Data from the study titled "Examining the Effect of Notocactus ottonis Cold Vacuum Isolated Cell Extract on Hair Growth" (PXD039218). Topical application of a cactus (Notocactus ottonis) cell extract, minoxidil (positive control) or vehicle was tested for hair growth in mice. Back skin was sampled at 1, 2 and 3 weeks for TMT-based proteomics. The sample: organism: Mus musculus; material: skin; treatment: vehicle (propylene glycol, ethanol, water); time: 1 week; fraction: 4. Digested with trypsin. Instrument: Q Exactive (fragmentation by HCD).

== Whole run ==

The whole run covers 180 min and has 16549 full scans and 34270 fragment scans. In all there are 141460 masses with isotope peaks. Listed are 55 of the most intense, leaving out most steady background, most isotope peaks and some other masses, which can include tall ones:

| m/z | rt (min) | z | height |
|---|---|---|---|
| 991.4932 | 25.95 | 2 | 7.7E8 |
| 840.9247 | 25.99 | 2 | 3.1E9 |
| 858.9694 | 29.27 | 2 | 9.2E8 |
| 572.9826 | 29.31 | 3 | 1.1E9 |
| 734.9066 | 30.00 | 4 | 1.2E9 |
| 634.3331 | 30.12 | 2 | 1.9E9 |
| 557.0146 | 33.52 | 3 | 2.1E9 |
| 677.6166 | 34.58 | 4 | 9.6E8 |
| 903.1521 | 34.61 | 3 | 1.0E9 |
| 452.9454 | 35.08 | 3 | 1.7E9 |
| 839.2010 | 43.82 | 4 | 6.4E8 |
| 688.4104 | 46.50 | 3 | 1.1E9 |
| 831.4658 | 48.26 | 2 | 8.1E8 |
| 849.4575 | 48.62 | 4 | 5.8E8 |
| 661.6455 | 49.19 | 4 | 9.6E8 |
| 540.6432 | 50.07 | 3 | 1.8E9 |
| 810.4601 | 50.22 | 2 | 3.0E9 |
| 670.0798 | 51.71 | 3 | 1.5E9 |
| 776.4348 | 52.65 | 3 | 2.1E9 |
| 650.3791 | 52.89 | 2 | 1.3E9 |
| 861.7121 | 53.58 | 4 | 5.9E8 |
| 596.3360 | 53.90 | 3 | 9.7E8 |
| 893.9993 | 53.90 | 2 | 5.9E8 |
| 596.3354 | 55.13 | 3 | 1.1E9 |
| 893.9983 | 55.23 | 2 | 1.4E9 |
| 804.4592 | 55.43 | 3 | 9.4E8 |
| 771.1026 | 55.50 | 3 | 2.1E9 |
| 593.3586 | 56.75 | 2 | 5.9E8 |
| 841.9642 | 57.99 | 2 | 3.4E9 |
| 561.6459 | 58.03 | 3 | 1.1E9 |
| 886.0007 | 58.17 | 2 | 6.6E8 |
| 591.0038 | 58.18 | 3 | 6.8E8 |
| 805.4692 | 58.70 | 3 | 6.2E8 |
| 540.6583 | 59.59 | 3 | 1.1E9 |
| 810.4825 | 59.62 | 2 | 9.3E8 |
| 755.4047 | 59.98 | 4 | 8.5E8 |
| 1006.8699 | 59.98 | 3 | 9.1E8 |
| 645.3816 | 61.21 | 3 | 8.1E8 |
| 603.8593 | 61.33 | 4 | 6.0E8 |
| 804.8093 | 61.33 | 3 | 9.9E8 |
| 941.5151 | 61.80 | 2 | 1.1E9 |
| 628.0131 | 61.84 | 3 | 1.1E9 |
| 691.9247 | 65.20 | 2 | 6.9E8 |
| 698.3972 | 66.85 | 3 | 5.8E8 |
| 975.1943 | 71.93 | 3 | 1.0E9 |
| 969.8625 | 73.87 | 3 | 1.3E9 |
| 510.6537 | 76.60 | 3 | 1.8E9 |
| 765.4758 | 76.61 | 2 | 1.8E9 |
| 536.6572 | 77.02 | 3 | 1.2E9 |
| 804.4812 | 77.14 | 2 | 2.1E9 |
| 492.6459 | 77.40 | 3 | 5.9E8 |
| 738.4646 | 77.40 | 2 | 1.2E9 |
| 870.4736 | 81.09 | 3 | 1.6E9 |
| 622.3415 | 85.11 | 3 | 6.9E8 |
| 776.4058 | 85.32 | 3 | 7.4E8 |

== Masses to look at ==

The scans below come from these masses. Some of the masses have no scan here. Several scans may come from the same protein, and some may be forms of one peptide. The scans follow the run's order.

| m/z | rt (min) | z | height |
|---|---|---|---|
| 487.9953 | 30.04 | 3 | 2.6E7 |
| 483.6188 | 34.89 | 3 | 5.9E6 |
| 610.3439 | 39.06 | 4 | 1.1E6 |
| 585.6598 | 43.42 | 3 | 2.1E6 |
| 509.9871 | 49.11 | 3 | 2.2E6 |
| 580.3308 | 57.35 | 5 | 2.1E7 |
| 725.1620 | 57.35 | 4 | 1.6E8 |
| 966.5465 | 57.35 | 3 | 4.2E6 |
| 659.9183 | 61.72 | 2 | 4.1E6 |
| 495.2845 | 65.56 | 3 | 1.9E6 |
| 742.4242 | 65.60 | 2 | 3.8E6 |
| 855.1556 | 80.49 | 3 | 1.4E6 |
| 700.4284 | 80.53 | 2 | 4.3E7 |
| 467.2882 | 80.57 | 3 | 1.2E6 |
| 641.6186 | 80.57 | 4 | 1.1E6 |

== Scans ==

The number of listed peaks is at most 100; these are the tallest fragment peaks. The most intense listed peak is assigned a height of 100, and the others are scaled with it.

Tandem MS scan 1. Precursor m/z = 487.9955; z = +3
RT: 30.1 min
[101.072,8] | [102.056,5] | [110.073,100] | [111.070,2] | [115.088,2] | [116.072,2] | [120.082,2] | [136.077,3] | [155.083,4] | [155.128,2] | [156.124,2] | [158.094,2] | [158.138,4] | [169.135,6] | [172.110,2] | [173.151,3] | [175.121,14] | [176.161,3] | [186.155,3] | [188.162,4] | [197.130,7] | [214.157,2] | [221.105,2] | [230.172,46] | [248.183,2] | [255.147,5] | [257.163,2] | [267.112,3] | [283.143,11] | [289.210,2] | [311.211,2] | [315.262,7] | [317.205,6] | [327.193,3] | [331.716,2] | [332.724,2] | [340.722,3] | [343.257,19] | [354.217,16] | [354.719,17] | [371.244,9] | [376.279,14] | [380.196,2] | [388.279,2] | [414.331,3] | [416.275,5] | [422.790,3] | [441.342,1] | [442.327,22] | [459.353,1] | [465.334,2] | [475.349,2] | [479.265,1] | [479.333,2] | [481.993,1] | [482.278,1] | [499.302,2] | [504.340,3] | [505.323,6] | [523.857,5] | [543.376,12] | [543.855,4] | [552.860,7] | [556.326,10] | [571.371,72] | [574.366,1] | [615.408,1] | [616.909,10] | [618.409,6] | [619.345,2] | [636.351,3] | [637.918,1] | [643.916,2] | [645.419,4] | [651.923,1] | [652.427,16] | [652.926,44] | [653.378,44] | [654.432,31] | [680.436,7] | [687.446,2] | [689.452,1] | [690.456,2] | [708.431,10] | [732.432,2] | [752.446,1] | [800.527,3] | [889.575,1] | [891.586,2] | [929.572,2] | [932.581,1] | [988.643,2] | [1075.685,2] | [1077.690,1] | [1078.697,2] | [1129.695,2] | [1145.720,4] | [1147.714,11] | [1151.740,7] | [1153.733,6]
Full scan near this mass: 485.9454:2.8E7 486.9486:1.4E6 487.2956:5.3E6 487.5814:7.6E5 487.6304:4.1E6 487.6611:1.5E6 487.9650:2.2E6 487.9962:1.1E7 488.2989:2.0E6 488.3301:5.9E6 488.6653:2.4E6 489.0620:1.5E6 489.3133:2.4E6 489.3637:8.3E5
Candidates, best first:
1) [+229.1629]-SVAK[+229.1629]LEK[+229.1629]	very likely, 90%
Annotated peaks: tag ion 230.172, y1 376.279, b1 317.205, y2 505.323, y3 618.409, b2 416.275, y5++ 523.857, imm(E) 102.056, b6++ 543.855, b4++ 422.790, a1 289.210, a2 388.279, b5++ 479.333, prec-H2O+++ 481.993

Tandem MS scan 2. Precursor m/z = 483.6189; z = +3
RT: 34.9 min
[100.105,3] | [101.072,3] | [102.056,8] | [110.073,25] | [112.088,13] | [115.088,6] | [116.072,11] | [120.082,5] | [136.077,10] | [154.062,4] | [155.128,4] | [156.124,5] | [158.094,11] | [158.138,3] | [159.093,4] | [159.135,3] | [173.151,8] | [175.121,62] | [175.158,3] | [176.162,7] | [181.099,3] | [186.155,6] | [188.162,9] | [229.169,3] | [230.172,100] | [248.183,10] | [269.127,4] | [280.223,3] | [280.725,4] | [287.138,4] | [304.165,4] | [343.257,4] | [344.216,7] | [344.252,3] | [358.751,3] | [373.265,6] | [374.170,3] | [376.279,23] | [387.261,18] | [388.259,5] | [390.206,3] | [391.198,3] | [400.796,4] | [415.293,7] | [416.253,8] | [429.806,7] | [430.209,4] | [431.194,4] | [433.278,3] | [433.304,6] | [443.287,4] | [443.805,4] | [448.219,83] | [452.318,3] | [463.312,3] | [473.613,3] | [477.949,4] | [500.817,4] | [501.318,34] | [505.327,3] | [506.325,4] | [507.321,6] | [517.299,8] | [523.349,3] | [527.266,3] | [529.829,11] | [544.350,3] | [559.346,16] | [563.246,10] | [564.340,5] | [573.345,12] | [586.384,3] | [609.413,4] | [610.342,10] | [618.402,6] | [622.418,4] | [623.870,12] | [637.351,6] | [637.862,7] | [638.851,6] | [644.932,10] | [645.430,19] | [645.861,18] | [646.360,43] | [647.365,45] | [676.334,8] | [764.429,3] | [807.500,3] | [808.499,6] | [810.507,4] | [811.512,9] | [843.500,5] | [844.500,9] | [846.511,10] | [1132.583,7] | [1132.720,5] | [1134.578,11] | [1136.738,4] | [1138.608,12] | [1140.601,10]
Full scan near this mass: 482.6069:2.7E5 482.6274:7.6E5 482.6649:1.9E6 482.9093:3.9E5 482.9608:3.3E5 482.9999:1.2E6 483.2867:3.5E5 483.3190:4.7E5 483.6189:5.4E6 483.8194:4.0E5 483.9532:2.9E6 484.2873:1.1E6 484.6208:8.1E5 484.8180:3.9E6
Candidates, best first:
1) [+229.1629]-WK[+229.1629]IDGSER	near certain, 99%
Annotated peaks: tag ion 230.172, y4 448.219, y1 175.121, b4++ 501.318, b2++ 387.261, imm(R-NH3) 112.088, b6++ 573.345, b5++ 529.829, y1-NH3 158.094, y5 563.246, y7++ 517.299, imm(E) 102.056, b1 416.253, y6 676.334, b7++ 637.862, b6-H2O++ 564.340, a1 388.259, y2-NH3 287.138, imm(W) 159.093, y4-NH3 431.194, y2 304.165, b3++ 443.805, y4-H2O 430.209, internal K[+229.1629]ID 586.384, y3-NH3 374.170, y3 391.198

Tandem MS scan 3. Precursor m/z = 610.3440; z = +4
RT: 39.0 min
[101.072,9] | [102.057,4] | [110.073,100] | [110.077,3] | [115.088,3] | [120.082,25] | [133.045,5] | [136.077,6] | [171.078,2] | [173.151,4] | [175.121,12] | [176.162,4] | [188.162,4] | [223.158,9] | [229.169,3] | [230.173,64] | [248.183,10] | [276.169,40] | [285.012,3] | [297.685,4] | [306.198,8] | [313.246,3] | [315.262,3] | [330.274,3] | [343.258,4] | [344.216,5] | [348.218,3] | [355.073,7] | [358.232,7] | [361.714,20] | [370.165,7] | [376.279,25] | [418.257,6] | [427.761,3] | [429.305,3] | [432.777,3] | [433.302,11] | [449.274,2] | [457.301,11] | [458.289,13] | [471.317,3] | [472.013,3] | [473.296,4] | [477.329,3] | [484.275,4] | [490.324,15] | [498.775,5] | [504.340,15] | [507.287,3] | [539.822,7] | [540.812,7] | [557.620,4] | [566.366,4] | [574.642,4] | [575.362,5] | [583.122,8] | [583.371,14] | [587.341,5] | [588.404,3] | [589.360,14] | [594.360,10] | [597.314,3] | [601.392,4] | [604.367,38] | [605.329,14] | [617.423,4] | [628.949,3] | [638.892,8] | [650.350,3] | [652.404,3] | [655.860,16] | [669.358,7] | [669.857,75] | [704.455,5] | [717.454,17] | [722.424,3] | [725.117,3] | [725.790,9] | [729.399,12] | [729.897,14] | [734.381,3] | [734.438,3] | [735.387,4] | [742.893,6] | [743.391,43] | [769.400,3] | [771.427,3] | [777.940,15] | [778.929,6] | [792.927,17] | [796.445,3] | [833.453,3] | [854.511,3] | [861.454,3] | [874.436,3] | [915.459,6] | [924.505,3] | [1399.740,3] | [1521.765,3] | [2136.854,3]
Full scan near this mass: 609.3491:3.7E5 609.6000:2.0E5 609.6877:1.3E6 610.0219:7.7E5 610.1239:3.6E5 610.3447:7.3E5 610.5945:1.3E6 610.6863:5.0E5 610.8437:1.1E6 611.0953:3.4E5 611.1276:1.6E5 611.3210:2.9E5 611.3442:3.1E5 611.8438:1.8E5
Candidates, best first:
1) [+229.1629]-NYK[+229.1629]SEEEFVHINNK[+229.1629]	near certain, 99%
Annotated peaks: imm(H) 110.073, b7++ 669.857, tag ion 230.173, b8++ 743.391, y3 604.367, y1 376.279, imm(F) 120.082, y4 717.454, b9++ 792.927, y2 490.324, b6++ 605.329, b5++ 540.812, imm(Y) 136.077, y3-NH3 587.341, b1 344.216, imm(E) 102.057, y10-H2O++ 735.387, b10+++ 574.642, y2-NH3 473.296, y5 854.511, b10++ 861.454, b8-H2O++ 734.381, b12+++ 650.350, b2 507.287, y5++ 427.761, b3++ 432.777

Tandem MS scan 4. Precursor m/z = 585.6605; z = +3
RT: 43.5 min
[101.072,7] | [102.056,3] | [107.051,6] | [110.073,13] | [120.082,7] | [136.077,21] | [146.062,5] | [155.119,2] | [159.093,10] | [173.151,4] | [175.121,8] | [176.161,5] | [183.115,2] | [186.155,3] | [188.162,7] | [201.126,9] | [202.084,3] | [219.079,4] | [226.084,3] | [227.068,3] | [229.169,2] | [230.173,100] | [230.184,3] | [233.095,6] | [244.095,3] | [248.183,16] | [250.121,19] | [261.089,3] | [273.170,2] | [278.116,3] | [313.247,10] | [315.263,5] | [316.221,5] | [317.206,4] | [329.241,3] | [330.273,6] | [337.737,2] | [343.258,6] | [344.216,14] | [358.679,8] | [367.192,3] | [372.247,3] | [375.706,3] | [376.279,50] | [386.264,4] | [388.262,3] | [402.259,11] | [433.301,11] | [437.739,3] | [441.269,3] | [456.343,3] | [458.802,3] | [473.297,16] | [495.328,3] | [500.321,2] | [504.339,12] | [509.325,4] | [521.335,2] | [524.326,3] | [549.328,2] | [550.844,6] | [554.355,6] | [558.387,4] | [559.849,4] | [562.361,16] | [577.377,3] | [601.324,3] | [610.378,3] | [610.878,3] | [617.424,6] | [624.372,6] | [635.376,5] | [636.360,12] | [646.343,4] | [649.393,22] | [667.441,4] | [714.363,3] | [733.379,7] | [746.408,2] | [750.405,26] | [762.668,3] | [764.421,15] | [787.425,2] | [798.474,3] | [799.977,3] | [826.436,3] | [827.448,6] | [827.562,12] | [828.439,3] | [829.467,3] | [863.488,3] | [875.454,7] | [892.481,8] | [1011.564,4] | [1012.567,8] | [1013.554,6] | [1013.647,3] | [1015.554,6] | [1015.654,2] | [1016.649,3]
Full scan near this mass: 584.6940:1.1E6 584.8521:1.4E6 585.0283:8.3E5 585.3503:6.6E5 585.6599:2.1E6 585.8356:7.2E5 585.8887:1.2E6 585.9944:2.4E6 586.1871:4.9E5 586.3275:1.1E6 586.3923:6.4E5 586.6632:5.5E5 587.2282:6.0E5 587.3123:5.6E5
Candidates, best first:
1) NYK[+229.1629]DIQDSWK[+229.1629]	near certain, 99%
Annotated peaks: tag ion 230.173, y1 376.279, b4 750.405, y3 649.393, imm(Y) 136.077, a2 250.121, y2 562.361, y4 764.421, internal YK[+229.1629]D 636.360, imm(W) 159.093, y5 892.481, imm(Q) 101.072, y5-NH3 875.454, b4-NH3 733.379, b3 635.376, b2-NH3 261.089, y5-H2O++ 437.739, b4-NH3++ 367.192, b4++ 375.706, b5 863.488, b2 278.116, y2-NH3++ 273.170, y4-H2O 746.408

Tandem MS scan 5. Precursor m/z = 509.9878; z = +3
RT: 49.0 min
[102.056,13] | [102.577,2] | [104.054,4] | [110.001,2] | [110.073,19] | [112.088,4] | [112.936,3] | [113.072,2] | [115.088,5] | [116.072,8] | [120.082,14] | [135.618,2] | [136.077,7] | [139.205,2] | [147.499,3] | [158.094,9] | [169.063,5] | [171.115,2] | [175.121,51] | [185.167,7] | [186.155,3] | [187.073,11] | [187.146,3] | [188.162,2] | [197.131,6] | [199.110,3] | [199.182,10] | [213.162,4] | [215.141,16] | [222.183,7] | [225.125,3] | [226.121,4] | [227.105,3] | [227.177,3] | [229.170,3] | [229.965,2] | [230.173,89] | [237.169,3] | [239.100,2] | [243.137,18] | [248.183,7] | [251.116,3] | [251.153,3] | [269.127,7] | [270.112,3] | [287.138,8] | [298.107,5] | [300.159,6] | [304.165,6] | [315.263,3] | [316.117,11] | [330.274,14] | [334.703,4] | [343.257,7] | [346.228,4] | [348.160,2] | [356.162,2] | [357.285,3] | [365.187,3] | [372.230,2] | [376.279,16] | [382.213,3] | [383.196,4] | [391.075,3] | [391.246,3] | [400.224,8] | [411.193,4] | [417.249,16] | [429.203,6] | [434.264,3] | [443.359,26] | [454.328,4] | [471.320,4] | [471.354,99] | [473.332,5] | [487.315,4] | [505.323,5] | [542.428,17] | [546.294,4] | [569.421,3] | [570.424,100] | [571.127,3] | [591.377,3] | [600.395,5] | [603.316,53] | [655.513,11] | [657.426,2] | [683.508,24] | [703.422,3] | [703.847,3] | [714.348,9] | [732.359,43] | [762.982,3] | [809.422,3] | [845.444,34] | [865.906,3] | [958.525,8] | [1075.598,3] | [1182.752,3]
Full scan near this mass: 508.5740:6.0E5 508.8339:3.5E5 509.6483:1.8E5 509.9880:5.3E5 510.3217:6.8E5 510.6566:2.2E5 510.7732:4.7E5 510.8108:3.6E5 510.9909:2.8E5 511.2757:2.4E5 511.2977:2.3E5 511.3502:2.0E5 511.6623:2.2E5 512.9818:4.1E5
Candidates, best first:
1) K[+229.1629]LVILEGELER	very likely, 95%
Annotated peaks: b3 570.424, b2 471.354, tag ion 230.173, y5 603.316, y1 175.121, y6 732.359, y7 845.444, a2 443.359, b4 683.508, internal LE 243.137, a3 542.428, internal LE-CO 215.141, y3 417.249, a1 330.274, imm(E) 102.056, a4 655.513, internal EGE 316.117, internal EG 187.073, y6-H2O 714.348, y1-NH3 158.094, y3-NH3 400.224, y8 958.525, y2-NH3 287.138, internal LV-CO 185.167, y2 304.165, internal LEG 300.159, internal LEGE 429.203, internal EGE-H2O 298.107, internal EG-H2O 169.063, imm(R-NH3) 112.088, internal LV 213.162, b2-NH3 454.328, y4 546.294, internal LE-H2O 225.125, b2-H2O++ 227.177

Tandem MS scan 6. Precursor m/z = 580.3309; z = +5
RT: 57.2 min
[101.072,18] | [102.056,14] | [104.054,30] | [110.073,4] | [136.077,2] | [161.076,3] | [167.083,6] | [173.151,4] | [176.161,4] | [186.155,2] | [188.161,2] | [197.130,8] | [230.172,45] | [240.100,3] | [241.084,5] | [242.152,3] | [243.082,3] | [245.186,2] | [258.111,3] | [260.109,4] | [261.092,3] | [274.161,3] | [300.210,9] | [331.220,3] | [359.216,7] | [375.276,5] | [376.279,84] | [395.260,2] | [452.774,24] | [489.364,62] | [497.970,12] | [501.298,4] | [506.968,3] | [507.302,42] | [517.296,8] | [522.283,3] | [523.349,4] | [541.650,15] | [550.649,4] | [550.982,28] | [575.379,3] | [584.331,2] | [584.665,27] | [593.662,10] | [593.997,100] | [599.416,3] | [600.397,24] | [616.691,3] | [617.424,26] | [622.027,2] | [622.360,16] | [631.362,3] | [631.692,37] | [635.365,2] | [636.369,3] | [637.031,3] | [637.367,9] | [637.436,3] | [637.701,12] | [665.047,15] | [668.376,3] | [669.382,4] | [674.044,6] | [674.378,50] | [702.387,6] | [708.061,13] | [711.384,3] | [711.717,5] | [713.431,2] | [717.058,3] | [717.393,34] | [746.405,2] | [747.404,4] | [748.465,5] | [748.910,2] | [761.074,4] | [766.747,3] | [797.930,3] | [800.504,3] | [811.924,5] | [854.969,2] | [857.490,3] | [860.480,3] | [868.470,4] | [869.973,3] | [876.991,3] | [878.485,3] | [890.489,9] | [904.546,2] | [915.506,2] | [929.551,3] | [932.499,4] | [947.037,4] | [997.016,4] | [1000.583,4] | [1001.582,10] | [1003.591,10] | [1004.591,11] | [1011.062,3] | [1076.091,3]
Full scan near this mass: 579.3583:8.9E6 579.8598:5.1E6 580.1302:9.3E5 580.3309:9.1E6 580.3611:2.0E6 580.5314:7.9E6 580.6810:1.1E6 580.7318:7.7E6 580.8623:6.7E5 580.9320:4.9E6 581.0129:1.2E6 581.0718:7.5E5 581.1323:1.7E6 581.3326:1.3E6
Candidates, best first:
1) [+229.1629]-AMK[+229.1629]DEEK[+229.1629]MELQEMQLK[+229.1629]	near certain, 99%
Annotated peaks: b9+++ 593.997, y1 376.279, y2 489.364, b11+++ 674.378, tag ion 230.172, b7+++ 507.302, b10+++ 631.692, b12+++ 717.393, imm(M) 104.054, b8+++ 550.982, y3 617.424, y3-NH3 600.397, b4++ 452.774, imm(Q) 101.072, imm(E) 102.056, b9++ 890.489, b5++ 517.296, y4 748.465, b13+++ 761.074, internal MQ 260.109, b10++ 947.037, b11++ 1011.062, internal ME 261.092, internal LQ 242.152, internal QE-H2O 240.100, y5-NH3 860.480, internal QE 258.111, y3-H2O 599.416, internal ME-H2O 243.082, b3++ 395.260, b4 904.546, y2++ 245.186

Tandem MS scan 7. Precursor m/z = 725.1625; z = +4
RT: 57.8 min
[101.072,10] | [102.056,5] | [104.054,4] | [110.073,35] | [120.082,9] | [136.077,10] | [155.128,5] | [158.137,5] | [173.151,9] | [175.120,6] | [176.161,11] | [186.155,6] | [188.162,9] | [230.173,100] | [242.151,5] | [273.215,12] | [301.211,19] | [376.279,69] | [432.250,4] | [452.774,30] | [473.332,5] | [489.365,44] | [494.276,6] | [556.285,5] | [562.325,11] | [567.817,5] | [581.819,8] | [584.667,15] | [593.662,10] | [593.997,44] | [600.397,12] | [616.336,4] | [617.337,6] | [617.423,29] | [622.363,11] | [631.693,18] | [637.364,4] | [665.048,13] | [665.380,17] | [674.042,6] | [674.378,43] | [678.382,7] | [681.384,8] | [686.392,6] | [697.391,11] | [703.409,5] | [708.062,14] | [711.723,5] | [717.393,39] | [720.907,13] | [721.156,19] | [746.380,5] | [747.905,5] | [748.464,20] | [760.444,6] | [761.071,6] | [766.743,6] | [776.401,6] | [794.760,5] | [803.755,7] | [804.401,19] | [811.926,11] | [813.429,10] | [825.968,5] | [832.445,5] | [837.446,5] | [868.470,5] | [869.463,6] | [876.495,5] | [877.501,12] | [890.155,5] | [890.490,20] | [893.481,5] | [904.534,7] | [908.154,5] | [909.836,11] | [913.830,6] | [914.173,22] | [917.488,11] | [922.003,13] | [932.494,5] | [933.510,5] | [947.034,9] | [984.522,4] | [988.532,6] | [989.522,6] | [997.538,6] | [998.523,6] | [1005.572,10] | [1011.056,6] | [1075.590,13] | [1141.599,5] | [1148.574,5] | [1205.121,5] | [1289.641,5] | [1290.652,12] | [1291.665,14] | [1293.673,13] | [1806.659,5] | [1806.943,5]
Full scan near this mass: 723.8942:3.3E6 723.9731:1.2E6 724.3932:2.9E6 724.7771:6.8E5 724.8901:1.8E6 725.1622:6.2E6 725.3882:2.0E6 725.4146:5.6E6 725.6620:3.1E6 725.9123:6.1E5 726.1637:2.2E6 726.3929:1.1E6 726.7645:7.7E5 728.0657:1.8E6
The same neutral mass as scan 6, at another charge. The peaks in common include scan 6's b11++, b11+++, b12+++, b13+++, y1, y2, y3 and y4.
Candidates, best first:
1) [+229.1629]-AMK[+229.1629]DEEK[+229.1629]MELQEMQLK[+229.1629]	near certain, 99%
Annotated peaks: tag ion 230.173, y1 376.279, y2 489.365, b9+++ 593.997, b11+++ 674.378, b12+++ 717.393, b4++ 452.774, y3 617.423, b9++ 890.490, y4 748.464, prec-NH3++++ 13C 721.156, b1 301.211, b10+++ 631.693, b12++ 1075.590, prec-NH3++++ 720.907, a1 273.215, y3-NH3 600.397, y5 877.501, imm(Q) 101.072, y6 1005.572, b10++ 947.034, b6++ 581.819, b14+++ 803.755, b4 904.534, b11++ 1011.056, b7++ 760.444, y6-H2O++ 494.276, b13+++ 761.071, y6-NH3 988.532, y12++ 997.538, imm(E) 102.056, internal LQ 242.151, b14++ 1205.121, b8++ 825.968, b2 432.250, imm(M) 104.054

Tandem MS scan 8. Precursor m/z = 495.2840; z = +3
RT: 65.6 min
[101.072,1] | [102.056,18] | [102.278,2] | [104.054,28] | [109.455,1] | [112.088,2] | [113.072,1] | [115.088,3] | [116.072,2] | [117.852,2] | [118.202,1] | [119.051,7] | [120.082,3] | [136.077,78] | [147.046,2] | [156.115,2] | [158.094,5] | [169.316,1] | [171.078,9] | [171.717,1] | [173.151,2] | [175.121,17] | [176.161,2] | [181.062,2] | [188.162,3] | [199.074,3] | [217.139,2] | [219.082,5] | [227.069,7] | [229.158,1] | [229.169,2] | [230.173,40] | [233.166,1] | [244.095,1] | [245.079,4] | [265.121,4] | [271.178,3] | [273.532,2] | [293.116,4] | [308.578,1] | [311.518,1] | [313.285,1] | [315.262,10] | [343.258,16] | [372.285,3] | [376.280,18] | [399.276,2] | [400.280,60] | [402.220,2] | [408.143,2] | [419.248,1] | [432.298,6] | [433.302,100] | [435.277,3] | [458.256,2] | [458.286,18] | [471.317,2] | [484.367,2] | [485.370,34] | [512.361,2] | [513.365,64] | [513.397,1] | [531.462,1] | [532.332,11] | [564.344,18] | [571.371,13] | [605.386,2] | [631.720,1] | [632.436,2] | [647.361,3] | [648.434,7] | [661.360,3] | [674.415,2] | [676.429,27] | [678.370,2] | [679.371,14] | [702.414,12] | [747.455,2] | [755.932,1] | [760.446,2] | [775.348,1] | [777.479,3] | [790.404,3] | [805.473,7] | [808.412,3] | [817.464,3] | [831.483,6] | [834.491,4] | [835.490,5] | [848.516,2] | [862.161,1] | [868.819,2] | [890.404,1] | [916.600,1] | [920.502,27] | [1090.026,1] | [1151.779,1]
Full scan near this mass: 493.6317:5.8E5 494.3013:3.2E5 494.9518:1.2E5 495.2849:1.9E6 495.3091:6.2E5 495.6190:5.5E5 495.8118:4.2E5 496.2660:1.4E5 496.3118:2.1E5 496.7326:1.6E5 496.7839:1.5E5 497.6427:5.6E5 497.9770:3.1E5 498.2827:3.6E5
Candidates, best first:
1) [+229.1629]-LGIYEDMGK[+229.1629]	near certain, 99%
Annotated peaks: y2 433.302, imm(Y) 136.077, b3 513.365, b2 400.280, tag ion 230.173, a3 485.370, imm(M) 104.054, b4 676.429, b6 920.502, y1 376.280, y3 564.344, imm(E) 102.056, b1 343.258, y4 679.371, a1 315.262, internal ED-H2O 227.069, a4 648.434, b5 805.473, internal YE 293.116, internal ED 245.079, internal YE-CO 265.121, y5 808.412, y5-H2O 790.404, a5 777.479, a2 372.285, y4-H2O 661.360, internal YED 408.143

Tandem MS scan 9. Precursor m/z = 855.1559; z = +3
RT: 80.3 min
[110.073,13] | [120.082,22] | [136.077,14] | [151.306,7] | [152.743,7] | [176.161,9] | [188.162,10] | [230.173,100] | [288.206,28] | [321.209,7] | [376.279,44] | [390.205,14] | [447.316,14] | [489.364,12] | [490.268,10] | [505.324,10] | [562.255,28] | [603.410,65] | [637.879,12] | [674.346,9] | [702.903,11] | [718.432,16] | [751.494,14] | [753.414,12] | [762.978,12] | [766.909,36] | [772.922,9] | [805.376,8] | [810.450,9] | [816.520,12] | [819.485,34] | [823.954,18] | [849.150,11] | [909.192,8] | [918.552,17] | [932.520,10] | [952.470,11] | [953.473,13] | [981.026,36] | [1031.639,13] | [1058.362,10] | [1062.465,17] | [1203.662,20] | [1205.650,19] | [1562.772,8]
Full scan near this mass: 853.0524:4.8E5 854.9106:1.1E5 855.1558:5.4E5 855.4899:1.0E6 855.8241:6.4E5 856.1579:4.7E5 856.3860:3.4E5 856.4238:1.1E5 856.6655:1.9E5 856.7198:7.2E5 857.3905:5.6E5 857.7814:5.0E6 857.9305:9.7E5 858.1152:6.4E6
Candidates, best first:
1) [+229.1629]-C[+57.0215]GDLEEELK[+229.1629]IVTN[+0.9840]NLK[+229.1629]	near certain, 99%
Annotated peaks: tag ion 230.173, y3 603.410, y1 376.279, b9++ 766.909, b13++ 981.026, y5 819.485, b3 562.255, y6 918.552, b7 1062.465, y4 718.432, y9++ 751.494, b1 390.205, y7 1031.639, y2 489.364, prec-H2O+++ 849.150

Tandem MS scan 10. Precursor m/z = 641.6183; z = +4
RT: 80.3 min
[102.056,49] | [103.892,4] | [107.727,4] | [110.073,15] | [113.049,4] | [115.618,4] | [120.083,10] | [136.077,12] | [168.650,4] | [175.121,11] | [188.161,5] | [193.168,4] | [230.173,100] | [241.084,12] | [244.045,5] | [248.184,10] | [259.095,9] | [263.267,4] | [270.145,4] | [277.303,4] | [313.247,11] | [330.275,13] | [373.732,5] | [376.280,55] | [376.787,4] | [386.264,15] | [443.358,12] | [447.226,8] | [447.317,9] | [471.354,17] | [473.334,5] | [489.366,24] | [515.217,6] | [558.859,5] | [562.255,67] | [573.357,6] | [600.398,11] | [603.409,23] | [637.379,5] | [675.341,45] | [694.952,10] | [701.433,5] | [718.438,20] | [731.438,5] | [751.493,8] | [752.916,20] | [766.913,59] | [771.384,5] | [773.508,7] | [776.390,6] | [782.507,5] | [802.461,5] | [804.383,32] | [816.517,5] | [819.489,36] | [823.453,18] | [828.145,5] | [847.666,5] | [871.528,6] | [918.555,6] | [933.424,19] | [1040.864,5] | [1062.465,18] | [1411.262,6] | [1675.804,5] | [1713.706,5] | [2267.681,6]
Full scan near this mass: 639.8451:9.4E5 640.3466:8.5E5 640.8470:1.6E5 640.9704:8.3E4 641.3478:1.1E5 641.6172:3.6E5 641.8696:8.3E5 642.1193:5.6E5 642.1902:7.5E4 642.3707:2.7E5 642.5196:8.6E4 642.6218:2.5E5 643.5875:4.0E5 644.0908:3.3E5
Same neutral mass as scan 9, at another charge and at about the same time. Shared peaks include scan 9's b9++, y1, y2, y3, y4, y5, y6 and y9++.
Candidates, best first:
1) [+229.1629]-C[+57.0215]GDLEEELK[+229.1629]IVTN[+0.9840]NLK[+229.1629]	very likely, 95%
Annotated peaks: tag ion 230.173, b3 562.255, b9++ 766.913, y1 376.280, imm(E) 102.056, b4 675.341, y5 819.489, b5 804.383, y2 489.366, y3 603.409, y4 718.438, b6 933.424, b7 1062.465, b10++ 823.453, y2-H2O 471.354, internal EE-H2O 241.084, internal ELK[+229.1629] 600.398, y8++ 694.952, internal EE 259.095, y9++ 751.493, b2 447.226, a5 776.390, y6 918.555, y11-H2O++ 871.528, y5-NH3 802.461

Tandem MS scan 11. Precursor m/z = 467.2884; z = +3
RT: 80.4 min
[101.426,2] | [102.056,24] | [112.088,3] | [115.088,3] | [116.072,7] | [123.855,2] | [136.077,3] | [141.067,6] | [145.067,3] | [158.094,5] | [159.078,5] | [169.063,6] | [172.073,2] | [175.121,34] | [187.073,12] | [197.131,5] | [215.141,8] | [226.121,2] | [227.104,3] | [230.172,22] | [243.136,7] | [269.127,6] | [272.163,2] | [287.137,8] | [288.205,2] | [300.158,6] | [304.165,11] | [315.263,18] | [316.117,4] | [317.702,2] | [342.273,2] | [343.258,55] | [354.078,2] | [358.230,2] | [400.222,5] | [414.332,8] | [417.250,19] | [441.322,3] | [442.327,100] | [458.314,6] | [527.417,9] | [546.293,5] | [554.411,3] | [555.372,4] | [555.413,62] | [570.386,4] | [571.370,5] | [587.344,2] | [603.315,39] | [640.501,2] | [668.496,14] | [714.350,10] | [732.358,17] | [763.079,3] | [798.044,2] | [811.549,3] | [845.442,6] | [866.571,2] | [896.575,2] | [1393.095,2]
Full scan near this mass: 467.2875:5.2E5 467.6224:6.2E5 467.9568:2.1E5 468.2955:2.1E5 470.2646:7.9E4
Against scan 5, this peptide measures about 128.10 Da lighter. The peaks in common include scan 5's y1, y2, y3, y4, y5, y6 and y7. Moved by the same mass: that scan's b2 to 343.258 (b1 here), b3 to 442.327 (b2 here), b4 to 555.413 (b3 here).
Candidates, best first:
1) [+229.1629]-LVILEGELER	near certain, 99%
Annotated peaks: b2 442.327, b3 555.413, b1 343.258, y5 603.315, y1 175.121, imm(E) 102.056, tag ion 230.172, y3 417.250, a1 315.263, y6 732.358, b4 668.496, internal EG 187.073, y2 304.165, y6-H2O 714.350, a3 527.417, a2 414.332, internal LE-CO 215.141, y2-NH3 287.137, internal LE 243.136, y7 845.442, internal EG-H2O 169.063, internal LEG 300.158, y4 546.293, internal EG-CO 159.078, y3-NH3 400.222, y1-NH3 158.094, internal EGE 316.117, imm(R-NH3) 112.088, a4 640.501

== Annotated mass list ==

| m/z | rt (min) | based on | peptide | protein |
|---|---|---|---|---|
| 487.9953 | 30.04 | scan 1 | [+229.1629]-SVAK[+229.1629]LEK[+229.1629] | Tpm2 (or a close relative) |
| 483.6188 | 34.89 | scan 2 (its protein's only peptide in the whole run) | [+229.1629]-WK[+229.1629]IDGSER | Igkc (rests on one peptide) |
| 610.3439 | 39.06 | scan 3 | [+229.1629]-NYK[+229.1629]SEEEFVHINNK[+229.1629] | Kars1 |
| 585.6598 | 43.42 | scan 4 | NYK[+229.1629]DIQDSWK[+229.1629] | Naga |
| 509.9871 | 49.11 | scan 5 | K[+229.1629]LVILEGELER | Tpm2 |
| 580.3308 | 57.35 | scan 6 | [+229.1629]-AMK[+229.1629]DEEK[+229.1629]MELQEMQLK[+229.1629] | Tpm2 |
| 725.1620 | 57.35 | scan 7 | [+229.1629]-AMK[+229.1629]DEEK[+229.1629]MELQEMQLK[+229.1629] | Tpm2 |
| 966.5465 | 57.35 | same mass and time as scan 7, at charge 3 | [+229.1629]-AMK[+229.1629]DEEK[+229.1629]MELQEMQLK[+229.1629] | Tpm2 |
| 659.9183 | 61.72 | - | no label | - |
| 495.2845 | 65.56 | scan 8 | [+229.1629]-LGIYEDMGK[+229.1629] | Naga |
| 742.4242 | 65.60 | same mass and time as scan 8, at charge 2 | [+229.1629]-LGIYEDMGK[+229.1629] | Naga |
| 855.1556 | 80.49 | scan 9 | [+229.1629]-C[+57.0215]GDLEEELK[+229.1629]IVTN[+0.9840]NLK[+229.1629] | Tpm2 |
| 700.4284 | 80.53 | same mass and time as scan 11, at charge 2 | [+229.1629]-LVILEGELER | Tpm2 |
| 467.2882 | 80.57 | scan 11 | [+229.1629]-LVILEGELER | Tpm2 |
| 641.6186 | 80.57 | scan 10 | [+229.1629]-C[+57.0215]GDLEEELK[+229.1629]IVTN[+0.9840]NLK[+229.1629] | Tpm2 |

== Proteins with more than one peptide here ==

- Scans 1, 5, 6, 7, 9, 10 and 11: 5 peptides of Tropomyosin beta chain (Tpm2, P58774, Mus musculus). These scans cover residues 134-149, 168-178, 190-205 and 245-251 of its 284 residues. 1 of the peptides could also come from a close relative.
- Scans 4 and 8: 2 peptides of Alpha-N-acetylgalactosaminidase (Naga, Q9QWR8, Mus musculus). These scans cover residues 116-124 and 214-223 of its 415 residues.